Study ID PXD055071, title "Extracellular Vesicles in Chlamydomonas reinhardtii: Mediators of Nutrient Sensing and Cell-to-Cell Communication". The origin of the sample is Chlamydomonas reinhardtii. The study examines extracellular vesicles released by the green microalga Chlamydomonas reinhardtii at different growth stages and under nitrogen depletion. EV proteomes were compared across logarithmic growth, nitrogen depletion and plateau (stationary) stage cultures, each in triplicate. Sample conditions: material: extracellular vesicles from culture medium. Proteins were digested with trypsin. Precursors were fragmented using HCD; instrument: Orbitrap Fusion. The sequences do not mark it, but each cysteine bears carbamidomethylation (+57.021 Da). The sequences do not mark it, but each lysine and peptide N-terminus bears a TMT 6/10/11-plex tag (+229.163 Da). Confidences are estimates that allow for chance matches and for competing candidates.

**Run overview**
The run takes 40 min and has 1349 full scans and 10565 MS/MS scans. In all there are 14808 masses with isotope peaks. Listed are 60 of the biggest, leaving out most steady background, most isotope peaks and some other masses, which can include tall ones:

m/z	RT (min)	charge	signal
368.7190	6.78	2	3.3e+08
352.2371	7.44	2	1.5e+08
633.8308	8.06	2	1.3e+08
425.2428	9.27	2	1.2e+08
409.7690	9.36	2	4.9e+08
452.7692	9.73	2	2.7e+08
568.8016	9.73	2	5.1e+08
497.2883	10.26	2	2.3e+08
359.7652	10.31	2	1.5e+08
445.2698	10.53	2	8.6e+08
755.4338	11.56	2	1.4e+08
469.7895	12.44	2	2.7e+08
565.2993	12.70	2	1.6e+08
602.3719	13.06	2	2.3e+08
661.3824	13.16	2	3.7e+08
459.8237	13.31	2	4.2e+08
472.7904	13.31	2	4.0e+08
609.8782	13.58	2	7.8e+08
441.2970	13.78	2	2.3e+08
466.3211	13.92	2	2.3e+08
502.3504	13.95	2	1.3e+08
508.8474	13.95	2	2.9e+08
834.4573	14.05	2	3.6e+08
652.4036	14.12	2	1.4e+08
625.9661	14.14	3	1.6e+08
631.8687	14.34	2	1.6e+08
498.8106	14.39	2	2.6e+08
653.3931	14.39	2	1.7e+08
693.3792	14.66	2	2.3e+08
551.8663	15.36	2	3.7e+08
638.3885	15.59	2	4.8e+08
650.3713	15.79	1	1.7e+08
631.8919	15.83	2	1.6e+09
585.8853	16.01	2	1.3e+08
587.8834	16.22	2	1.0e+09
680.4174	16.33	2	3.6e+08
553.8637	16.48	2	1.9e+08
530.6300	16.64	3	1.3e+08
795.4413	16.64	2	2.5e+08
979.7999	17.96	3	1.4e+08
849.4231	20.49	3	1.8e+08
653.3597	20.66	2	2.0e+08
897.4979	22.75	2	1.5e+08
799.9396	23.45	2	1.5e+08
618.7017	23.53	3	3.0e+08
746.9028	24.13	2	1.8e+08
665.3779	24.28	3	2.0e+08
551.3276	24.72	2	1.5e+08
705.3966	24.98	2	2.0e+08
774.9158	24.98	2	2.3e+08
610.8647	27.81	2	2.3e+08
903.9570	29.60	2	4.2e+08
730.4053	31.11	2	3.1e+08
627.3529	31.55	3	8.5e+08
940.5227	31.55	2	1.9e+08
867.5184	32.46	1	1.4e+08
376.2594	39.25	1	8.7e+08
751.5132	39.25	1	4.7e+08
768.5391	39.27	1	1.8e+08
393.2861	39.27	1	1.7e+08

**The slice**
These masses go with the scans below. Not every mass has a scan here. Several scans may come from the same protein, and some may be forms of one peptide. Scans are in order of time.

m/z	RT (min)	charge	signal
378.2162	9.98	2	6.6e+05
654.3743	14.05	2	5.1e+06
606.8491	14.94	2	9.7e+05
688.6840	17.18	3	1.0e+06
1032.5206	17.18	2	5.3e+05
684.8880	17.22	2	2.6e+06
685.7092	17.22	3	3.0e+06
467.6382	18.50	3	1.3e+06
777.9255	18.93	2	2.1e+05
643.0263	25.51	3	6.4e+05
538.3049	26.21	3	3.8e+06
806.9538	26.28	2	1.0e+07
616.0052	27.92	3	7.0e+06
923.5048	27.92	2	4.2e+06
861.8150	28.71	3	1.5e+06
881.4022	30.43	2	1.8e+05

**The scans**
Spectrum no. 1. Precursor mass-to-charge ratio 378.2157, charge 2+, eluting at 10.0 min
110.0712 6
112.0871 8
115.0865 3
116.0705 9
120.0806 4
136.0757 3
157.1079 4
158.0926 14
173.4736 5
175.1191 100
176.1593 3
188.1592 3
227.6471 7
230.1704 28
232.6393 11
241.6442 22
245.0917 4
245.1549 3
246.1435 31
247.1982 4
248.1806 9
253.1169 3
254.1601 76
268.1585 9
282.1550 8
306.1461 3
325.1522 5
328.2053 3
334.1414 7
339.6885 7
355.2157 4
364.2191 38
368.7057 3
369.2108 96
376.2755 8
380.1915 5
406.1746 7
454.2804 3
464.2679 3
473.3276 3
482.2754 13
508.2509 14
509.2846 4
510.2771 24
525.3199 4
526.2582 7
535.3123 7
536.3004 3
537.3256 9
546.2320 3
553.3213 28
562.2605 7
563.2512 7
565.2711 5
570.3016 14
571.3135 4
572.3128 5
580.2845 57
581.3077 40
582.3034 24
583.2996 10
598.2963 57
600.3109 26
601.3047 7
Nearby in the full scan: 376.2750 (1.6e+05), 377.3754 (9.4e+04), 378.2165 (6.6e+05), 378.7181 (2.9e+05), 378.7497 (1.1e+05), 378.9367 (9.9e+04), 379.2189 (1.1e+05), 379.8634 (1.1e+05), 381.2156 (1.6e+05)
Leading candidate: no reliable match

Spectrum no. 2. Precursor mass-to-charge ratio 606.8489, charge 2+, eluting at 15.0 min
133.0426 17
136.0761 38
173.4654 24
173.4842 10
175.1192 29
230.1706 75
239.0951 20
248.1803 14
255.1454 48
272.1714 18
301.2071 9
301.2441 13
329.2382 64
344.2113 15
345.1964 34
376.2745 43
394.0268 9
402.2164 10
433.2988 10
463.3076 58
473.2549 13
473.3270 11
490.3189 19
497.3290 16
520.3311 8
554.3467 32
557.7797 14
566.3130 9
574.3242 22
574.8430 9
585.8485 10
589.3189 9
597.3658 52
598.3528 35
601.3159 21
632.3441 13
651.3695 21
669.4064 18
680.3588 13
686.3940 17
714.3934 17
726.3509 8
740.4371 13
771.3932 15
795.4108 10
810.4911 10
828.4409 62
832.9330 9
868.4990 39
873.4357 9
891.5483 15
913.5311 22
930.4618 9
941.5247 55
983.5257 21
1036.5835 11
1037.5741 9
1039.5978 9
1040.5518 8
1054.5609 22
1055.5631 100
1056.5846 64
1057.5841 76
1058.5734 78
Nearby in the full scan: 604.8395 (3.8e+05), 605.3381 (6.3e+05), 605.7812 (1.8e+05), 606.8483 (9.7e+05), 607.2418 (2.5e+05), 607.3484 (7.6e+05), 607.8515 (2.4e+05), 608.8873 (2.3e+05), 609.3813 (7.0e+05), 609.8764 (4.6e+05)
Leading candidate: DQAGLGGLPR
Conf.: 99%
From: Aminotransferase class I/classII large domain-containing protein (CHLRE_14g608700v5, A0A2K3CX34)
Peak assignments: 175.1192 = y1, 272.1714 = y2, 669.4064 = y7, 740.4371 = y8, 868.4990 = y9, 345.1964 = b1, 473.2549 = b2, 601.3159 = b4, 714.3934 = b5, 828.4409 = b7, 941.5247 = b8, 255.1454 = y2-NH3, 913.5311 = a8, 230.1706 = intact tag

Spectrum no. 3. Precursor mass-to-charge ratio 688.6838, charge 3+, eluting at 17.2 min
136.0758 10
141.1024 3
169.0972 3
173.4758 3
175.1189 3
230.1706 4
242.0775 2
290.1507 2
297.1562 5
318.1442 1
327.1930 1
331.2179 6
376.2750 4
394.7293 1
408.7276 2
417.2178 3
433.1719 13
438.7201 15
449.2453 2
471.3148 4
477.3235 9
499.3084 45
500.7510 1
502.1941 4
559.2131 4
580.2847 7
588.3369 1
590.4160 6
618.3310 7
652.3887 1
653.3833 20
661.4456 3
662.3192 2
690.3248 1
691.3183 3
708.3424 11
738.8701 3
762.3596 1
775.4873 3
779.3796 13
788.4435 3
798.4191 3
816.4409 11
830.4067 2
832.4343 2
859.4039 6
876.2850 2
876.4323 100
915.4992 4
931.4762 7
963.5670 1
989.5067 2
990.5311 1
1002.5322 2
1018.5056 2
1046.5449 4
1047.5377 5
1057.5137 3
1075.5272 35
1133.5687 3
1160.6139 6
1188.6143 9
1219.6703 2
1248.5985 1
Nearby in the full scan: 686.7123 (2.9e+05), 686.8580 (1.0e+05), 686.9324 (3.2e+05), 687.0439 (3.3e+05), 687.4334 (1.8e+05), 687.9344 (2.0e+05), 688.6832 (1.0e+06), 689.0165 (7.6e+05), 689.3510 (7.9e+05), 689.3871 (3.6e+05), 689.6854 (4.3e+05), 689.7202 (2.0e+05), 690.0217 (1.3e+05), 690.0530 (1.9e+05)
Leading candidate: TPAPGYDSGLPAQYNQR
Conf.: 99%
From: Peptidase M11 gametolysin domain-containing protein (CHLRE_17g708450v5, A0A2K3CPF9)
Peak assignments: 175.1189 = y1, 417.2178 = y3, 580.2847 = y4, 708.3424 = y5, 779.3796 = y6, 876.4323 = y7, 438.7201 = y7²⁺, 1046.5449 = y9, 1133.5687 = y10, 1248.5985 = y11, 331.2179 = b1, 499.3084 = b3, 653.3833 = b5, 816.4409 = b6, 931.4762 = b7, 1018.5056 = b8, 1075.5272 = b9, 1188.6143 = b10, 691.3183 = y5-NH3, 762.3596 = y6-NH3, 859.4039 = y7-NH3, 1057.5137 = b9-H2O, 471.3148 = a3, 1047.5377 = a9, 1160.6139 = a10, 141.1024 = int(PA-CO), 169.0972 = int(PA), 297.1562 = int(PAQ), 318.1442 = int(PGY), 433.1719 = int(PGYD), 136.0758 = Y immonium, 230.1706 = intact tag

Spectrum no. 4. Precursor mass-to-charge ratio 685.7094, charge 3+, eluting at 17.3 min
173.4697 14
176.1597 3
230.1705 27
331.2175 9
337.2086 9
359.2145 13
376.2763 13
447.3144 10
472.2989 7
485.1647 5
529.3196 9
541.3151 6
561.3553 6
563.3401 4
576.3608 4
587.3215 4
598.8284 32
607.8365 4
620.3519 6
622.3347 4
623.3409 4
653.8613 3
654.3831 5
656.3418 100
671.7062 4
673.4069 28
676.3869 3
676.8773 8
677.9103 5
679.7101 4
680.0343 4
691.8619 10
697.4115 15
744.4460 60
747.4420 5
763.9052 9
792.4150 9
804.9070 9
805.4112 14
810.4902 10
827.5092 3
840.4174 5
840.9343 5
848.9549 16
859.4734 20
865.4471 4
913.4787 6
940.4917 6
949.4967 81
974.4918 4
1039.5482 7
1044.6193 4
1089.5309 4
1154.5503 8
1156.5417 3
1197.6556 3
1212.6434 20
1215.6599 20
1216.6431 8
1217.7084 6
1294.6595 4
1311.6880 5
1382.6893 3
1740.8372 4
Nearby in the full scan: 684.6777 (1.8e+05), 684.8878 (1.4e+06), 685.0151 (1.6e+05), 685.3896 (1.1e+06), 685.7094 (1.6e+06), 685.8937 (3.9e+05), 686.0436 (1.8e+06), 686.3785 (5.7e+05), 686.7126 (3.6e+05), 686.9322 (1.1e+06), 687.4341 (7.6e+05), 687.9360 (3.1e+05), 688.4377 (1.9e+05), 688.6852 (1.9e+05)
Leading candidate: ELGPAIRDDDAPEAK
Conf.: 99%
From: CCHC-type domain-containing protein (CHLRE_06g298400v5, A0A2K3DC02)
Peak assignments: 376.2763 = y1, 447.3144 = y2, 576.3608 = y3, 673.4069 = y4, 337.2086 = y4²⁺, 744.4460 = y5, 859.4734 = y6, 974.4918 = y7, 1089.5309 = y8, 763.9052 = y12²⁺, 792.4150 = y13²⁺, 848.9549 = y14²⁺, 359.2145 = b1, 472.2989 = b2, 529.3196 = b3, 697.4115 = b5, 810.4902 = b6, 541.3151 = b8²⁺, 598.8284 = b9²⁺, 1311.6880 = b10, 656.3418 = b10²⁺, 691.8619 = b11²⁺, 804.9070 = b13²⁺, 840.4174 = b14²⁺, 1294.6595 = b10-NH3, 331.2175 = a1, 679.7101 = precursor-H2O³⁺, 680.0343 = precursor-NH3³⁺, 230.1705 = intact tag, 805.4112 = b13²⁺ M+1

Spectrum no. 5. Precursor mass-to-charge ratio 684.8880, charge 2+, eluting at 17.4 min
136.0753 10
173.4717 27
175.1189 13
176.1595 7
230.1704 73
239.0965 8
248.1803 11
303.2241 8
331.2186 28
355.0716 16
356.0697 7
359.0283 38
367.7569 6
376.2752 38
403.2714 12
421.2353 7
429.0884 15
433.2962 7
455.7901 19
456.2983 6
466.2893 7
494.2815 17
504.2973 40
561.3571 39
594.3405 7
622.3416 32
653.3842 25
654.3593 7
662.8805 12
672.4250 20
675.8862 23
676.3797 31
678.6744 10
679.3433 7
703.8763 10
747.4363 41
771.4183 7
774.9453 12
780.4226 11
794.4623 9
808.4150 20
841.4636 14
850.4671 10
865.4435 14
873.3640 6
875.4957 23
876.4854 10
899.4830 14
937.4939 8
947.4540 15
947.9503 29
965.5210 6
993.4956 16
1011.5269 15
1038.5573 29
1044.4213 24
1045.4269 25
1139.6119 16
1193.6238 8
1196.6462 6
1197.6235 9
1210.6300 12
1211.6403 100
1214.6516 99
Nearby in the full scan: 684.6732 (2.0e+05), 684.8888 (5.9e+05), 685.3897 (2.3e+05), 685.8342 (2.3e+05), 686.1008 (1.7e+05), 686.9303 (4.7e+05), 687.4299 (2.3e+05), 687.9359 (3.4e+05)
Leading candidate: TYQWGQK
Conf.: 99%
From: Ribosomal protein L37 (CHLRE_10g430400v5, A8IBG1)
Peak assignments: 376.2752 = y1, 561.3571 = y3, 747.4363 = y4, 875.4957 = y5, 1038.5573 = y6, 331.2186 = b1, 494.2815 = b2, 622.3416 = b3, 808.4150 = b4, 865.4435 = b5, 993.4956 = b6, 303.2241 = a1, 466.2893 = a2, 594.3405 = a3, 780.4226 = a4, 675.8862 = precursor-H2O²⁺, 676.3797 = precursor-NH3²⁺, 136.0753 = Y immonium, 230.1704 = intact tag

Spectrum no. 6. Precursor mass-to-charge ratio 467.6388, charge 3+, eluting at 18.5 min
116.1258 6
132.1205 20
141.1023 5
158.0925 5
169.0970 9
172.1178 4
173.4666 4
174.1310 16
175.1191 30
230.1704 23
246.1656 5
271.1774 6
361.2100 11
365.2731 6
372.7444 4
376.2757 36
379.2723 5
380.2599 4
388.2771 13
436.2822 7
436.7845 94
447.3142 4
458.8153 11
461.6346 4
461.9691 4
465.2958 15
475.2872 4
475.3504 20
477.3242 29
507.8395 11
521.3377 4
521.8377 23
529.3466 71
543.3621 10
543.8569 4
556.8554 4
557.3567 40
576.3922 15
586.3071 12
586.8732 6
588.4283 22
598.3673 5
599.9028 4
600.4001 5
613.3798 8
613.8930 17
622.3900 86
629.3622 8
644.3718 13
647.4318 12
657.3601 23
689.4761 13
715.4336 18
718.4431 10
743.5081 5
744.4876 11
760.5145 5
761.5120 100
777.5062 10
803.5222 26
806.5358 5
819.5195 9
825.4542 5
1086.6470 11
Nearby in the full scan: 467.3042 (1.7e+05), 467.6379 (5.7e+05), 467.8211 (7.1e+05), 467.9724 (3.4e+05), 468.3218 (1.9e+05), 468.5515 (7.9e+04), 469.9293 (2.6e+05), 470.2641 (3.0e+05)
Leading candidate: GKLN(deam)GIALR
Conf.: 99%
From: Glyceraldehyde-3-phosphate dehydrogenase A, chloroplastic (GAPA, P50362)
Peak assignments: 175.1191 = y1, 529.3466 = y5, 644.3718 = y6, 379.2723 = b3²⁺, 436.7845 = b4²⁺, 465.2958 = b5²⁺, 521.8377 = b6²⁺, 557.3567 = b7²⁺, 613.8930 = b8²⁺, 158.0925 = y1-NH3, 271.1774 = y2-NH3, 461.6346 = precursor-H2O³⁺, 230.1704 = intact tag, 461.9691 = precursor-H2O³⁺ M+1

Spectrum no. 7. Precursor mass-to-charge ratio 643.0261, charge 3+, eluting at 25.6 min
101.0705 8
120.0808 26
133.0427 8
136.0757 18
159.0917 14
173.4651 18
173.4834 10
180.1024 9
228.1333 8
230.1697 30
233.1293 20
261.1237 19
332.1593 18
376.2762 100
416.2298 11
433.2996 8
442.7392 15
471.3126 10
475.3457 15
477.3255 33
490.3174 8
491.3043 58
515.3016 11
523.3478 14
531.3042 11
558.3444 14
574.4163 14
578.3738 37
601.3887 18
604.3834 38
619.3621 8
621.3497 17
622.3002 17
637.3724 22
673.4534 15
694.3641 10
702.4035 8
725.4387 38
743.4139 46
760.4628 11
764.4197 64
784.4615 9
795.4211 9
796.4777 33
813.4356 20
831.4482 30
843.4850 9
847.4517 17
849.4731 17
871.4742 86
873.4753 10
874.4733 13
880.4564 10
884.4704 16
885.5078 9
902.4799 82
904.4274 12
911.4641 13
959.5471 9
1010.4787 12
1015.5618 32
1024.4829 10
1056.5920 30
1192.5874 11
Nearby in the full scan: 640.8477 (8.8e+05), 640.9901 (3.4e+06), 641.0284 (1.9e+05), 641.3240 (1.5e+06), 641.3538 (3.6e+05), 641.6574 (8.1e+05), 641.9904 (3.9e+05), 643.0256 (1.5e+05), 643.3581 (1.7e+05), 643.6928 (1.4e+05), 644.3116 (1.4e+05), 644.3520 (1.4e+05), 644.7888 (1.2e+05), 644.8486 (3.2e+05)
Leading candidate: ADVEVQPYAFTTK
Conf.: 99%
From: Nucleolar GTP-binding protein 1 (CHLRE_10g459500v5, A0A2K3DBT0)
Peak assignments: 376.2762 = y1, 477.3255 = y2, 578.3738 = y3, 725.4387 = y4, 796.4777 = y5, 959.5471 = y6, 1056.5920 = y7, 416.2298 = b2, 515.3016 = b3, 743.4139 = b5, 871.4742 = b6, 332.1593 = int(PYA), 101.0705 = Q immonium, 120.0808 = F immonium, 136.0757 = Y immonium, 230.1697 = intact tag

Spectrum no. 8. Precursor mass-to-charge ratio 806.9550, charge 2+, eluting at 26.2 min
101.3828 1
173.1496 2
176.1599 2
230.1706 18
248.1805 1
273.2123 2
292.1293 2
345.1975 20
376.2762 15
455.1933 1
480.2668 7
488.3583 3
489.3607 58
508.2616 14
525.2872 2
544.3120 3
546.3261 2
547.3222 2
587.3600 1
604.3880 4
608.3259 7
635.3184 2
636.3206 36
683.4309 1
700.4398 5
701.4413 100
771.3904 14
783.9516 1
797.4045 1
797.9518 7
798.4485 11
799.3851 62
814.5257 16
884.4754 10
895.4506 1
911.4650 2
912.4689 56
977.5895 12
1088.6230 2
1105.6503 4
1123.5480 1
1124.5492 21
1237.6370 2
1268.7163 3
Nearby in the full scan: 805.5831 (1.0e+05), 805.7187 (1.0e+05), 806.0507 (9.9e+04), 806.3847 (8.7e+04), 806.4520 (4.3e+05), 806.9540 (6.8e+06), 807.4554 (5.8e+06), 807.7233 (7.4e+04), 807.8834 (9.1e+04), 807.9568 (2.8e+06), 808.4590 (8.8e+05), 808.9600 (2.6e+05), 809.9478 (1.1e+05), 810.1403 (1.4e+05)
Leading candidate: DYQYIPDLK
Conf.: 99%
From: Pherophorin domain-containing protein (CHLRE_12g546800v5, A0A2K3D6G6)
Peak assignments: 376.2762 = y1, 489.3607 = y2, 604.3880 = y3, 701.4413 = y4, 814.5257 = y5, 977.5895 = y6, 1105.6503 = y7, 1268.7163 = y8, 345.1975 = b1, 508.2616 = b2, 636.3206 = b3, 799.3851 = b4, 912.4689 = b5, 1124.5492 = b7, 1237.6370 = b8, 587.3600 = y3-NH3, 683.4309 = y4-H2O, 1088.6230 = y7-NH3, 895.4506 = b5-NH3, 480.2668 = a2, 608.3259 = a3, 771.3904 = a4, 884.4754 = a5, 797.9518 = precursor-H2O²⁺, 798.4485 = precursor-NH3²⁺, 292.1293 = int(YQ), 455.1933 = int(YQY), 230.1706 = intact tag

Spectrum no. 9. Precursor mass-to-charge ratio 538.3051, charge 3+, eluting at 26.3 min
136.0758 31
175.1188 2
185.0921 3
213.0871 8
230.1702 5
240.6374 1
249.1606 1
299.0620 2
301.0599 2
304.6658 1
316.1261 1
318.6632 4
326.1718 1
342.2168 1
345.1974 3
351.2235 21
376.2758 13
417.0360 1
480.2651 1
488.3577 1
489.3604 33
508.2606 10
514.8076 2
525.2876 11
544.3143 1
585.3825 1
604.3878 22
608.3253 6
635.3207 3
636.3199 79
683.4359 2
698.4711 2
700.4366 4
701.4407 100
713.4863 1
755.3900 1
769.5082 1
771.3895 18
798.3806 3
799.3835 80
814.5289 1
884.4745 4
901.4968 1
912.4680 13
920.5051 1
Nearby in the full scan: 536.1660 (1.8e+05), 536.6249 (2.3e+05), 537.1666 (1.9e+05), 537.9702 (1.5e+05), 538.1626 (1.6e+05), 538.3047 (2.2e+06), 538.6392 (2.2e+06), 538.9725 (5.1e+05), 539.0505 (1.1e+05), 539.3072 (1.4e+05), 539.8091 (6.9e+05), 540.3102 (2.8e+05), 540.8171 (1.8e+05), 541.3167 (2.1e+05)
Same neutral mass as scan 8, in a different charge state and at about the same time. The peaks in common include that scan's b3, b4, b5, y1, y2, y3, y4 and y5.
Leading candidate: DYQYIPDLK
Conf.: 99%
From: Pherophorin domain-containing protein (CHLRE_12g546800v5, A0A2K3D6G6)
Peak assignments: 376.2758 = y1, 489.3604 = y2, 604.3878 = y3, 701.4407 = y4, 351.2235 = y4²⁺, 814.5289 = y5, 345.1974 = b1, 508.2606 = b2, 636.3199 = b3, 799.3835 = b4, 912.4680 = b5, 683.4359 = y4-H2O, 342.2168 = y4-H2O²⁺, 480.2651 = a2, 608.3253 = a3, 771.3895 = a4, 884.4745 = a5, 185.0921 = int(PD-CO), 213.0871 = int(PD), 326.1718 = int(IPD), 136.0758 = Y immonium, 230.1702 = intact tag

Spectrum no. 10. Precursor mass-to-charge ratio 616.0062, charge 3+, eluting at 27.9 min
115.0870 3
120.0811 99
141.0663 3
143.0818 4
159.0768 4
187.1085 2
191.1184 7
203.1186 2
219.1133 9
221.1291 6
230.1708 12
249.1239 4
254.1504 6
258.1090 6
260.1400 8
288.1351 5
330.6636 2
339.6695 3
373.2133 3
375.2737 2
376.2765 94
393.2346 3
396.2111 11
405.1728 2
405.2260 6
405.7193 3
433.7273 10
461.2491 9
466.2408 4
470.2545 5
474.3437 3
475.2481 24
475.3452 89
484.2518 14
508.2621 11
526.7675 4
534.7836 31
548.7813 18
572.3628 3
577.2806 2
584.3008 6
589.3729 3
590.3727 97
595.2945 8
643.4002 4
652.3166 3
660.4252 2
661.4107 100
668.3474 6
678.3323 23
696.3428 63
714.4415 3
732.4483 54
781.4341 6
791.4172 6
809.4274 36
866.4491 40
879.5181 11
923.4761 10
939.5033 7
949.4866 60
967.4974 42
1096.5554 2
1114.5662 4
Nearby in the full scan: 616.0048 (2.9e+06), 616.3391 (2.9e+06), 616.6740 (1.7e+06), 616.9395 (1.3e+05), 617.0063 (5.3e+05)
Leading candidate: YDSTLGTFAADVK
Conf.: 99%
From: Glyceraldehyde-3-phosphate dehydrogenase A, chloroplastic (GAPA, P50362)
Peak assignments: 376.2765 = y1, 475.3452 = y2, 590.3727 = y3, 661.4107 = y4, 732.4483 = y5, 879.5181 = y6, 393.2346 = b1, 508.2621 = b2, 595.2945 = b3, 696.3428 = b4, 809.4274 = b5, 866.4491 = b6, 967.4974 = b7, 1114.5662 = b8, 572.3628 = y3-H2O, 643.4002 = y4-H2O, 714.4415 = y5-H2O, 577.2806 = b3-H2O, 678.3323 = b4-H2O, 791.4172 = b5-H2O, 949.4866 = b7-H2O, 1096.5554 = b8-H2O, 668.3474 = a4, 781.4341 = a5, 939.5033 = a7, 115.0870 = int(AA-CO), 141.0663 = int(GT-H2O), 143.0818 = int(AA), 159.0768 = int(GT), 191.1184 = int(FA-CO), 219.1133 = int(FA), 221.1291 = int(TF-CO), 249.1239 = int(TF), 258.1090 = int(AAD), 120.0811 = F immonium, 230.1708 = intact tag

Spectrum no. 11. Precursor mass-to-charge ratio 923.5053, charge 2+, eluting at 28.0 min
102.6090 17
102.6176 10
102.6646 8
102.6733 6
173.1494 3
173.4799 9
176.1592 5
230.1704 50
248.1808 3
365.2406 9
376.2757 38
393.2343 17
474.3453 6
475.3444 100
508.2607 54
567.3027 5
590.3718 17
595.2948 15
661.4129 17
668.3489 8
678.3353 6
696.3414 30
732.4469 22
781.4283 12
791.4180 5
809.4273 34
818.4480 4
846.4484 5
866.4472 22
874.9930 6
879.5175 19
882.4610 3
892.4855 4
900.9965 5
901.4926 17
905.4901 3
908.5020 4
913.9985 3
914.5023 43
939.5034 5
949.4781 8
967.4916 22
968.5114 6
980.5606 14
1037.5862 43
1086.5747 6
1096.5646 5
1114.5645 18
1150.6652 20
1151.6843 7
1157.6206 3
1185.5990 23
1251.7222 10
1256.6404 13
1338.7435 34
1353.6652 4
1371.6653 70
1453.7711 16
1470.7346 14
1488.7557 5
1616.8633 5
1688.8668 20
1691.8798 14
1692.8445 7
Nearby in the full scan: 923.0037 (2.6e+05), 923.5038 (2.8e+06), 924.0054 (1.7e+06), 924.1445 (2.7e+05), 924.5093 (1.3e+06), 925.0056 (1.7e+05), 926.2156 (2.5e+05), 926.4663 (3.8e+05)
The same neutral mass as scan 10, in a different charge state and at about the same time. The peaks in common include that scan's b7, b8, y1, y2, y3, y4, y5 and y6.
Leading candidate: YDSTLGTFAADVK
Conf.: 99%
From: Glyceraldehyde-3-phosphate dehydrogenase A, chloroplastic (GAPA, P50362)
Peak assignments: 376.2757 = y1, 475.3444 = y2, 590.3718 = y3, 661.4129 = y4, 732.4469 = y5, 879.5175 = y6, 980.5606 = y7, 1037.5862 = y8, 1150.6652 = y9, 1251.7222 = y10, 1338.7435 = y11, 1453.7711 = y12, 393.2343 = b1, 508.2607 = b2, 595.2948 = b3, 696.3414 = b4, 809.4273 = b5, 866.4472 = b6, 967.4916 = b7, 1114.5645 = b8, 1185.5990 = b9, 1256.6404 = b10, 1371.6653 = b11, 1470.7346 = b12, 678.3353 = b4-H2O, 791.4180 = b5-H2O, 949.4781 = b7-H2O, 1096.5646 = b8-H2O, 1353.6652 = b11-H2O, 365.2406 = a1, 567.3027 = a3, 668.3489 = a4, 781.4283 = a5, 939.5034 = a7, 1086.5747 = a8, 914.5023 = precursor-H2O²⁺, 230.1704 = intact tag

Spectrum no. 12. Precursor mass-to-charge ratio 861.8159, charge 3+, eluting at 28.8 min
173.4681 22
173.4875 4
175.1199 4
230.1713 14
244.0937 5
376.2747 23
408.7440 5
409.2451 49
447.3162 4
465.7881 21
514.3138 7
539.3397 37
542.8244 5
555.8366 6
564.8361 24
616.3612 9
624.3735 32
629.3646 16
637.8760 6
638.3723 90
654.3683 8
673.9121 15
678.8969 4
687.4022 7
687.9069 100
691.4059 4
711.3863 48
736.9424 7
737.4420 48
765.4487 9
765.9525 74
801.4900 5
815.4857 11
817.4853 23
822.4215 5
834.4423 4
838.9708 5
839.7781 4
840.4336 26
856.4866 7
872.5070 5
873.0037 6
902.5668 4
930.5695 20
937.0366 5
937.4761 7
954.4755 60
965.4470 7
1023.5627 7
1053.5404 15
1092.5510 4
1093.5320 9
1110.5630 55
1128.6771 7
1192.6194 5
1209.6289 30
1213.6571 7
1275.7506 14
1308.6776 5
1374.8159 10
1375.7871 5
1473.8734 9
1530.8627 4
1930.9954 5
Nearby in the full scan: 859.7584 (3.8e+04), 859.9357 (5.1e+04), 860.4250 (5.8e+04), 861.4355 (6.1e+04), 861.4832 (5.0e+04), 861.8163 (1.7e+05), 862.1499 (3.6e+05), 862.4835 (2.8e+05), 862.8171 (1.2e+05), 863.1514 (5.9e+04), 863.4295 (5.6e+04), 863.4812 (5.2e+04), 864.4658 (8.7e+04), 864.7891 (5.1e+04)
Leading candidate: DKDIPTFVVGVNEGDYK
Conf.: 99%
From: Glyceraldehyde-3-phosphate dehydrogenase A, chloroplastic (GAPA, P50362)
Peak assignments: 376.2747 = y1, 539.3397 = y2, 654.3683 = y3, 711.3863 = y4, 840.4336 = y5, 954.4755 = y6, 1053.5404 = y7, 1110.5630 = y8, 1209.6289 = y9, 817.4853 = b3, 409.2451 = b3²⁺, 930.5695 = b4, 465.7881 = b4²⁺, 514.3138 = b5²⁺, 1128.6771 = b6, 564.8361 = b6²⁺, 1275.7506 = b7, 638.3723 = b7²⁺, 1374.8159 = b8, 687.9069 = b8²⁺, 1473.8734 = b9, 737.4420 = b9²⁺, 765.9525 = b10²⁺, 815.4857 = b11²⁺, 872.5070 = b12²⁺, 937.0366 = b13²⁺, 822.4215 = y5-H2O, 1092.5510 = y8-H2O, 1093.5320 = y8-NH3, 1192.6194 = y9-NH3, 555.8366 = b6-H2O²⁺, 629.3646 = b7-H2O²⁺, 678.8969 = b8-H2O²⁺, 902.5668 = a4, 244.0937 = int(NE), 230.1713 = intact tag, 873.0037 = b12²⁺ M+1

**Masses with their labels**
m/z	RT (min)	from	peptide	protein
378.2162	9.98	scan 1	no label	-
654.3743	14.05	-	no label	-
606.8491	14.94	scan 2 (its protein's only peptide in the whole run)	DQAGLGGLPR	Aminotransferase class I/classII large domain-containing protein (A0A2K3CX34) (rests on one peptide)
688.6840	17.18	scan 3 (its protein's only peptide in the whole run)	TPAPGYDSGLPAQYNQR	Peptidase M11 gametolysin domain-containing protein (A0A2K3CPF9) (rests on one peptide)
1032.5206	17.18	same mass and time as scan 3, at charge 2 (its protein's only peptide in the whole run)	TPAPGYDSGLPAQYNQR	Peptidase M11 gametolysin domain-containing protein (A0A2K3CPF9) (rests on one peptide)
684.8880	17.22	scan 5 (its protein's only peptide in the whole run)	TYQWGQK	Ribosomal protein L37 (A8IBG1) (rests on one peptide)
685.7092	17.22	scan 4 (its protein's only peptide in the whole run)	ELGPAIRDDDAPEAK	CCHC-type domain-containing protein (A0A2K3DC02) (rests on one peptide)
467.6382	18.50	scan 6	GKLN(deam)GIALR	GAPA
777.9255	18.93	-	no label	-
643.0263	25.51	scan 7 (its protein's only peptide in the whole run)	ADVEVQPYAFTTK	Nucleolar GTP-binding protein 1 (A0A2K3DBT0) (rests on one peptide)
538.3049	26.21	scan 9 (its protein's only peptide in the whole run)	DYQYIPDLK	Pherophorin domain-containing protein (A0A2K3D6G6) (rests on one peptide)
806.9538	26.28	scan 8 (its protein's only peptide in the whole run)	DYQYIPDLK	Pherophorin domain-containing protein (A0A2K3D6G6) (rests on one peptide)
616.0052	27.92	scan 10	YDSTLGTFAADVK	GAPA
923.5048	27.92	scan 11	YDSTLGTFAADVK	GAPA
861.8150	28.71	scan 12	DKDIPTFVVGVNEGDYK	GAPA
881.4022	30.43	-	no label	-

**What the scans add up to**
- Scans 6, 10, 11 and 12: 3 peptides of Glyceraldehyde-3-phosphate dehydrogenase A, chloroplastic (GAPA, P50362). These scans cover residues 84-96, 163-179 and 263-271 of its 374 residues.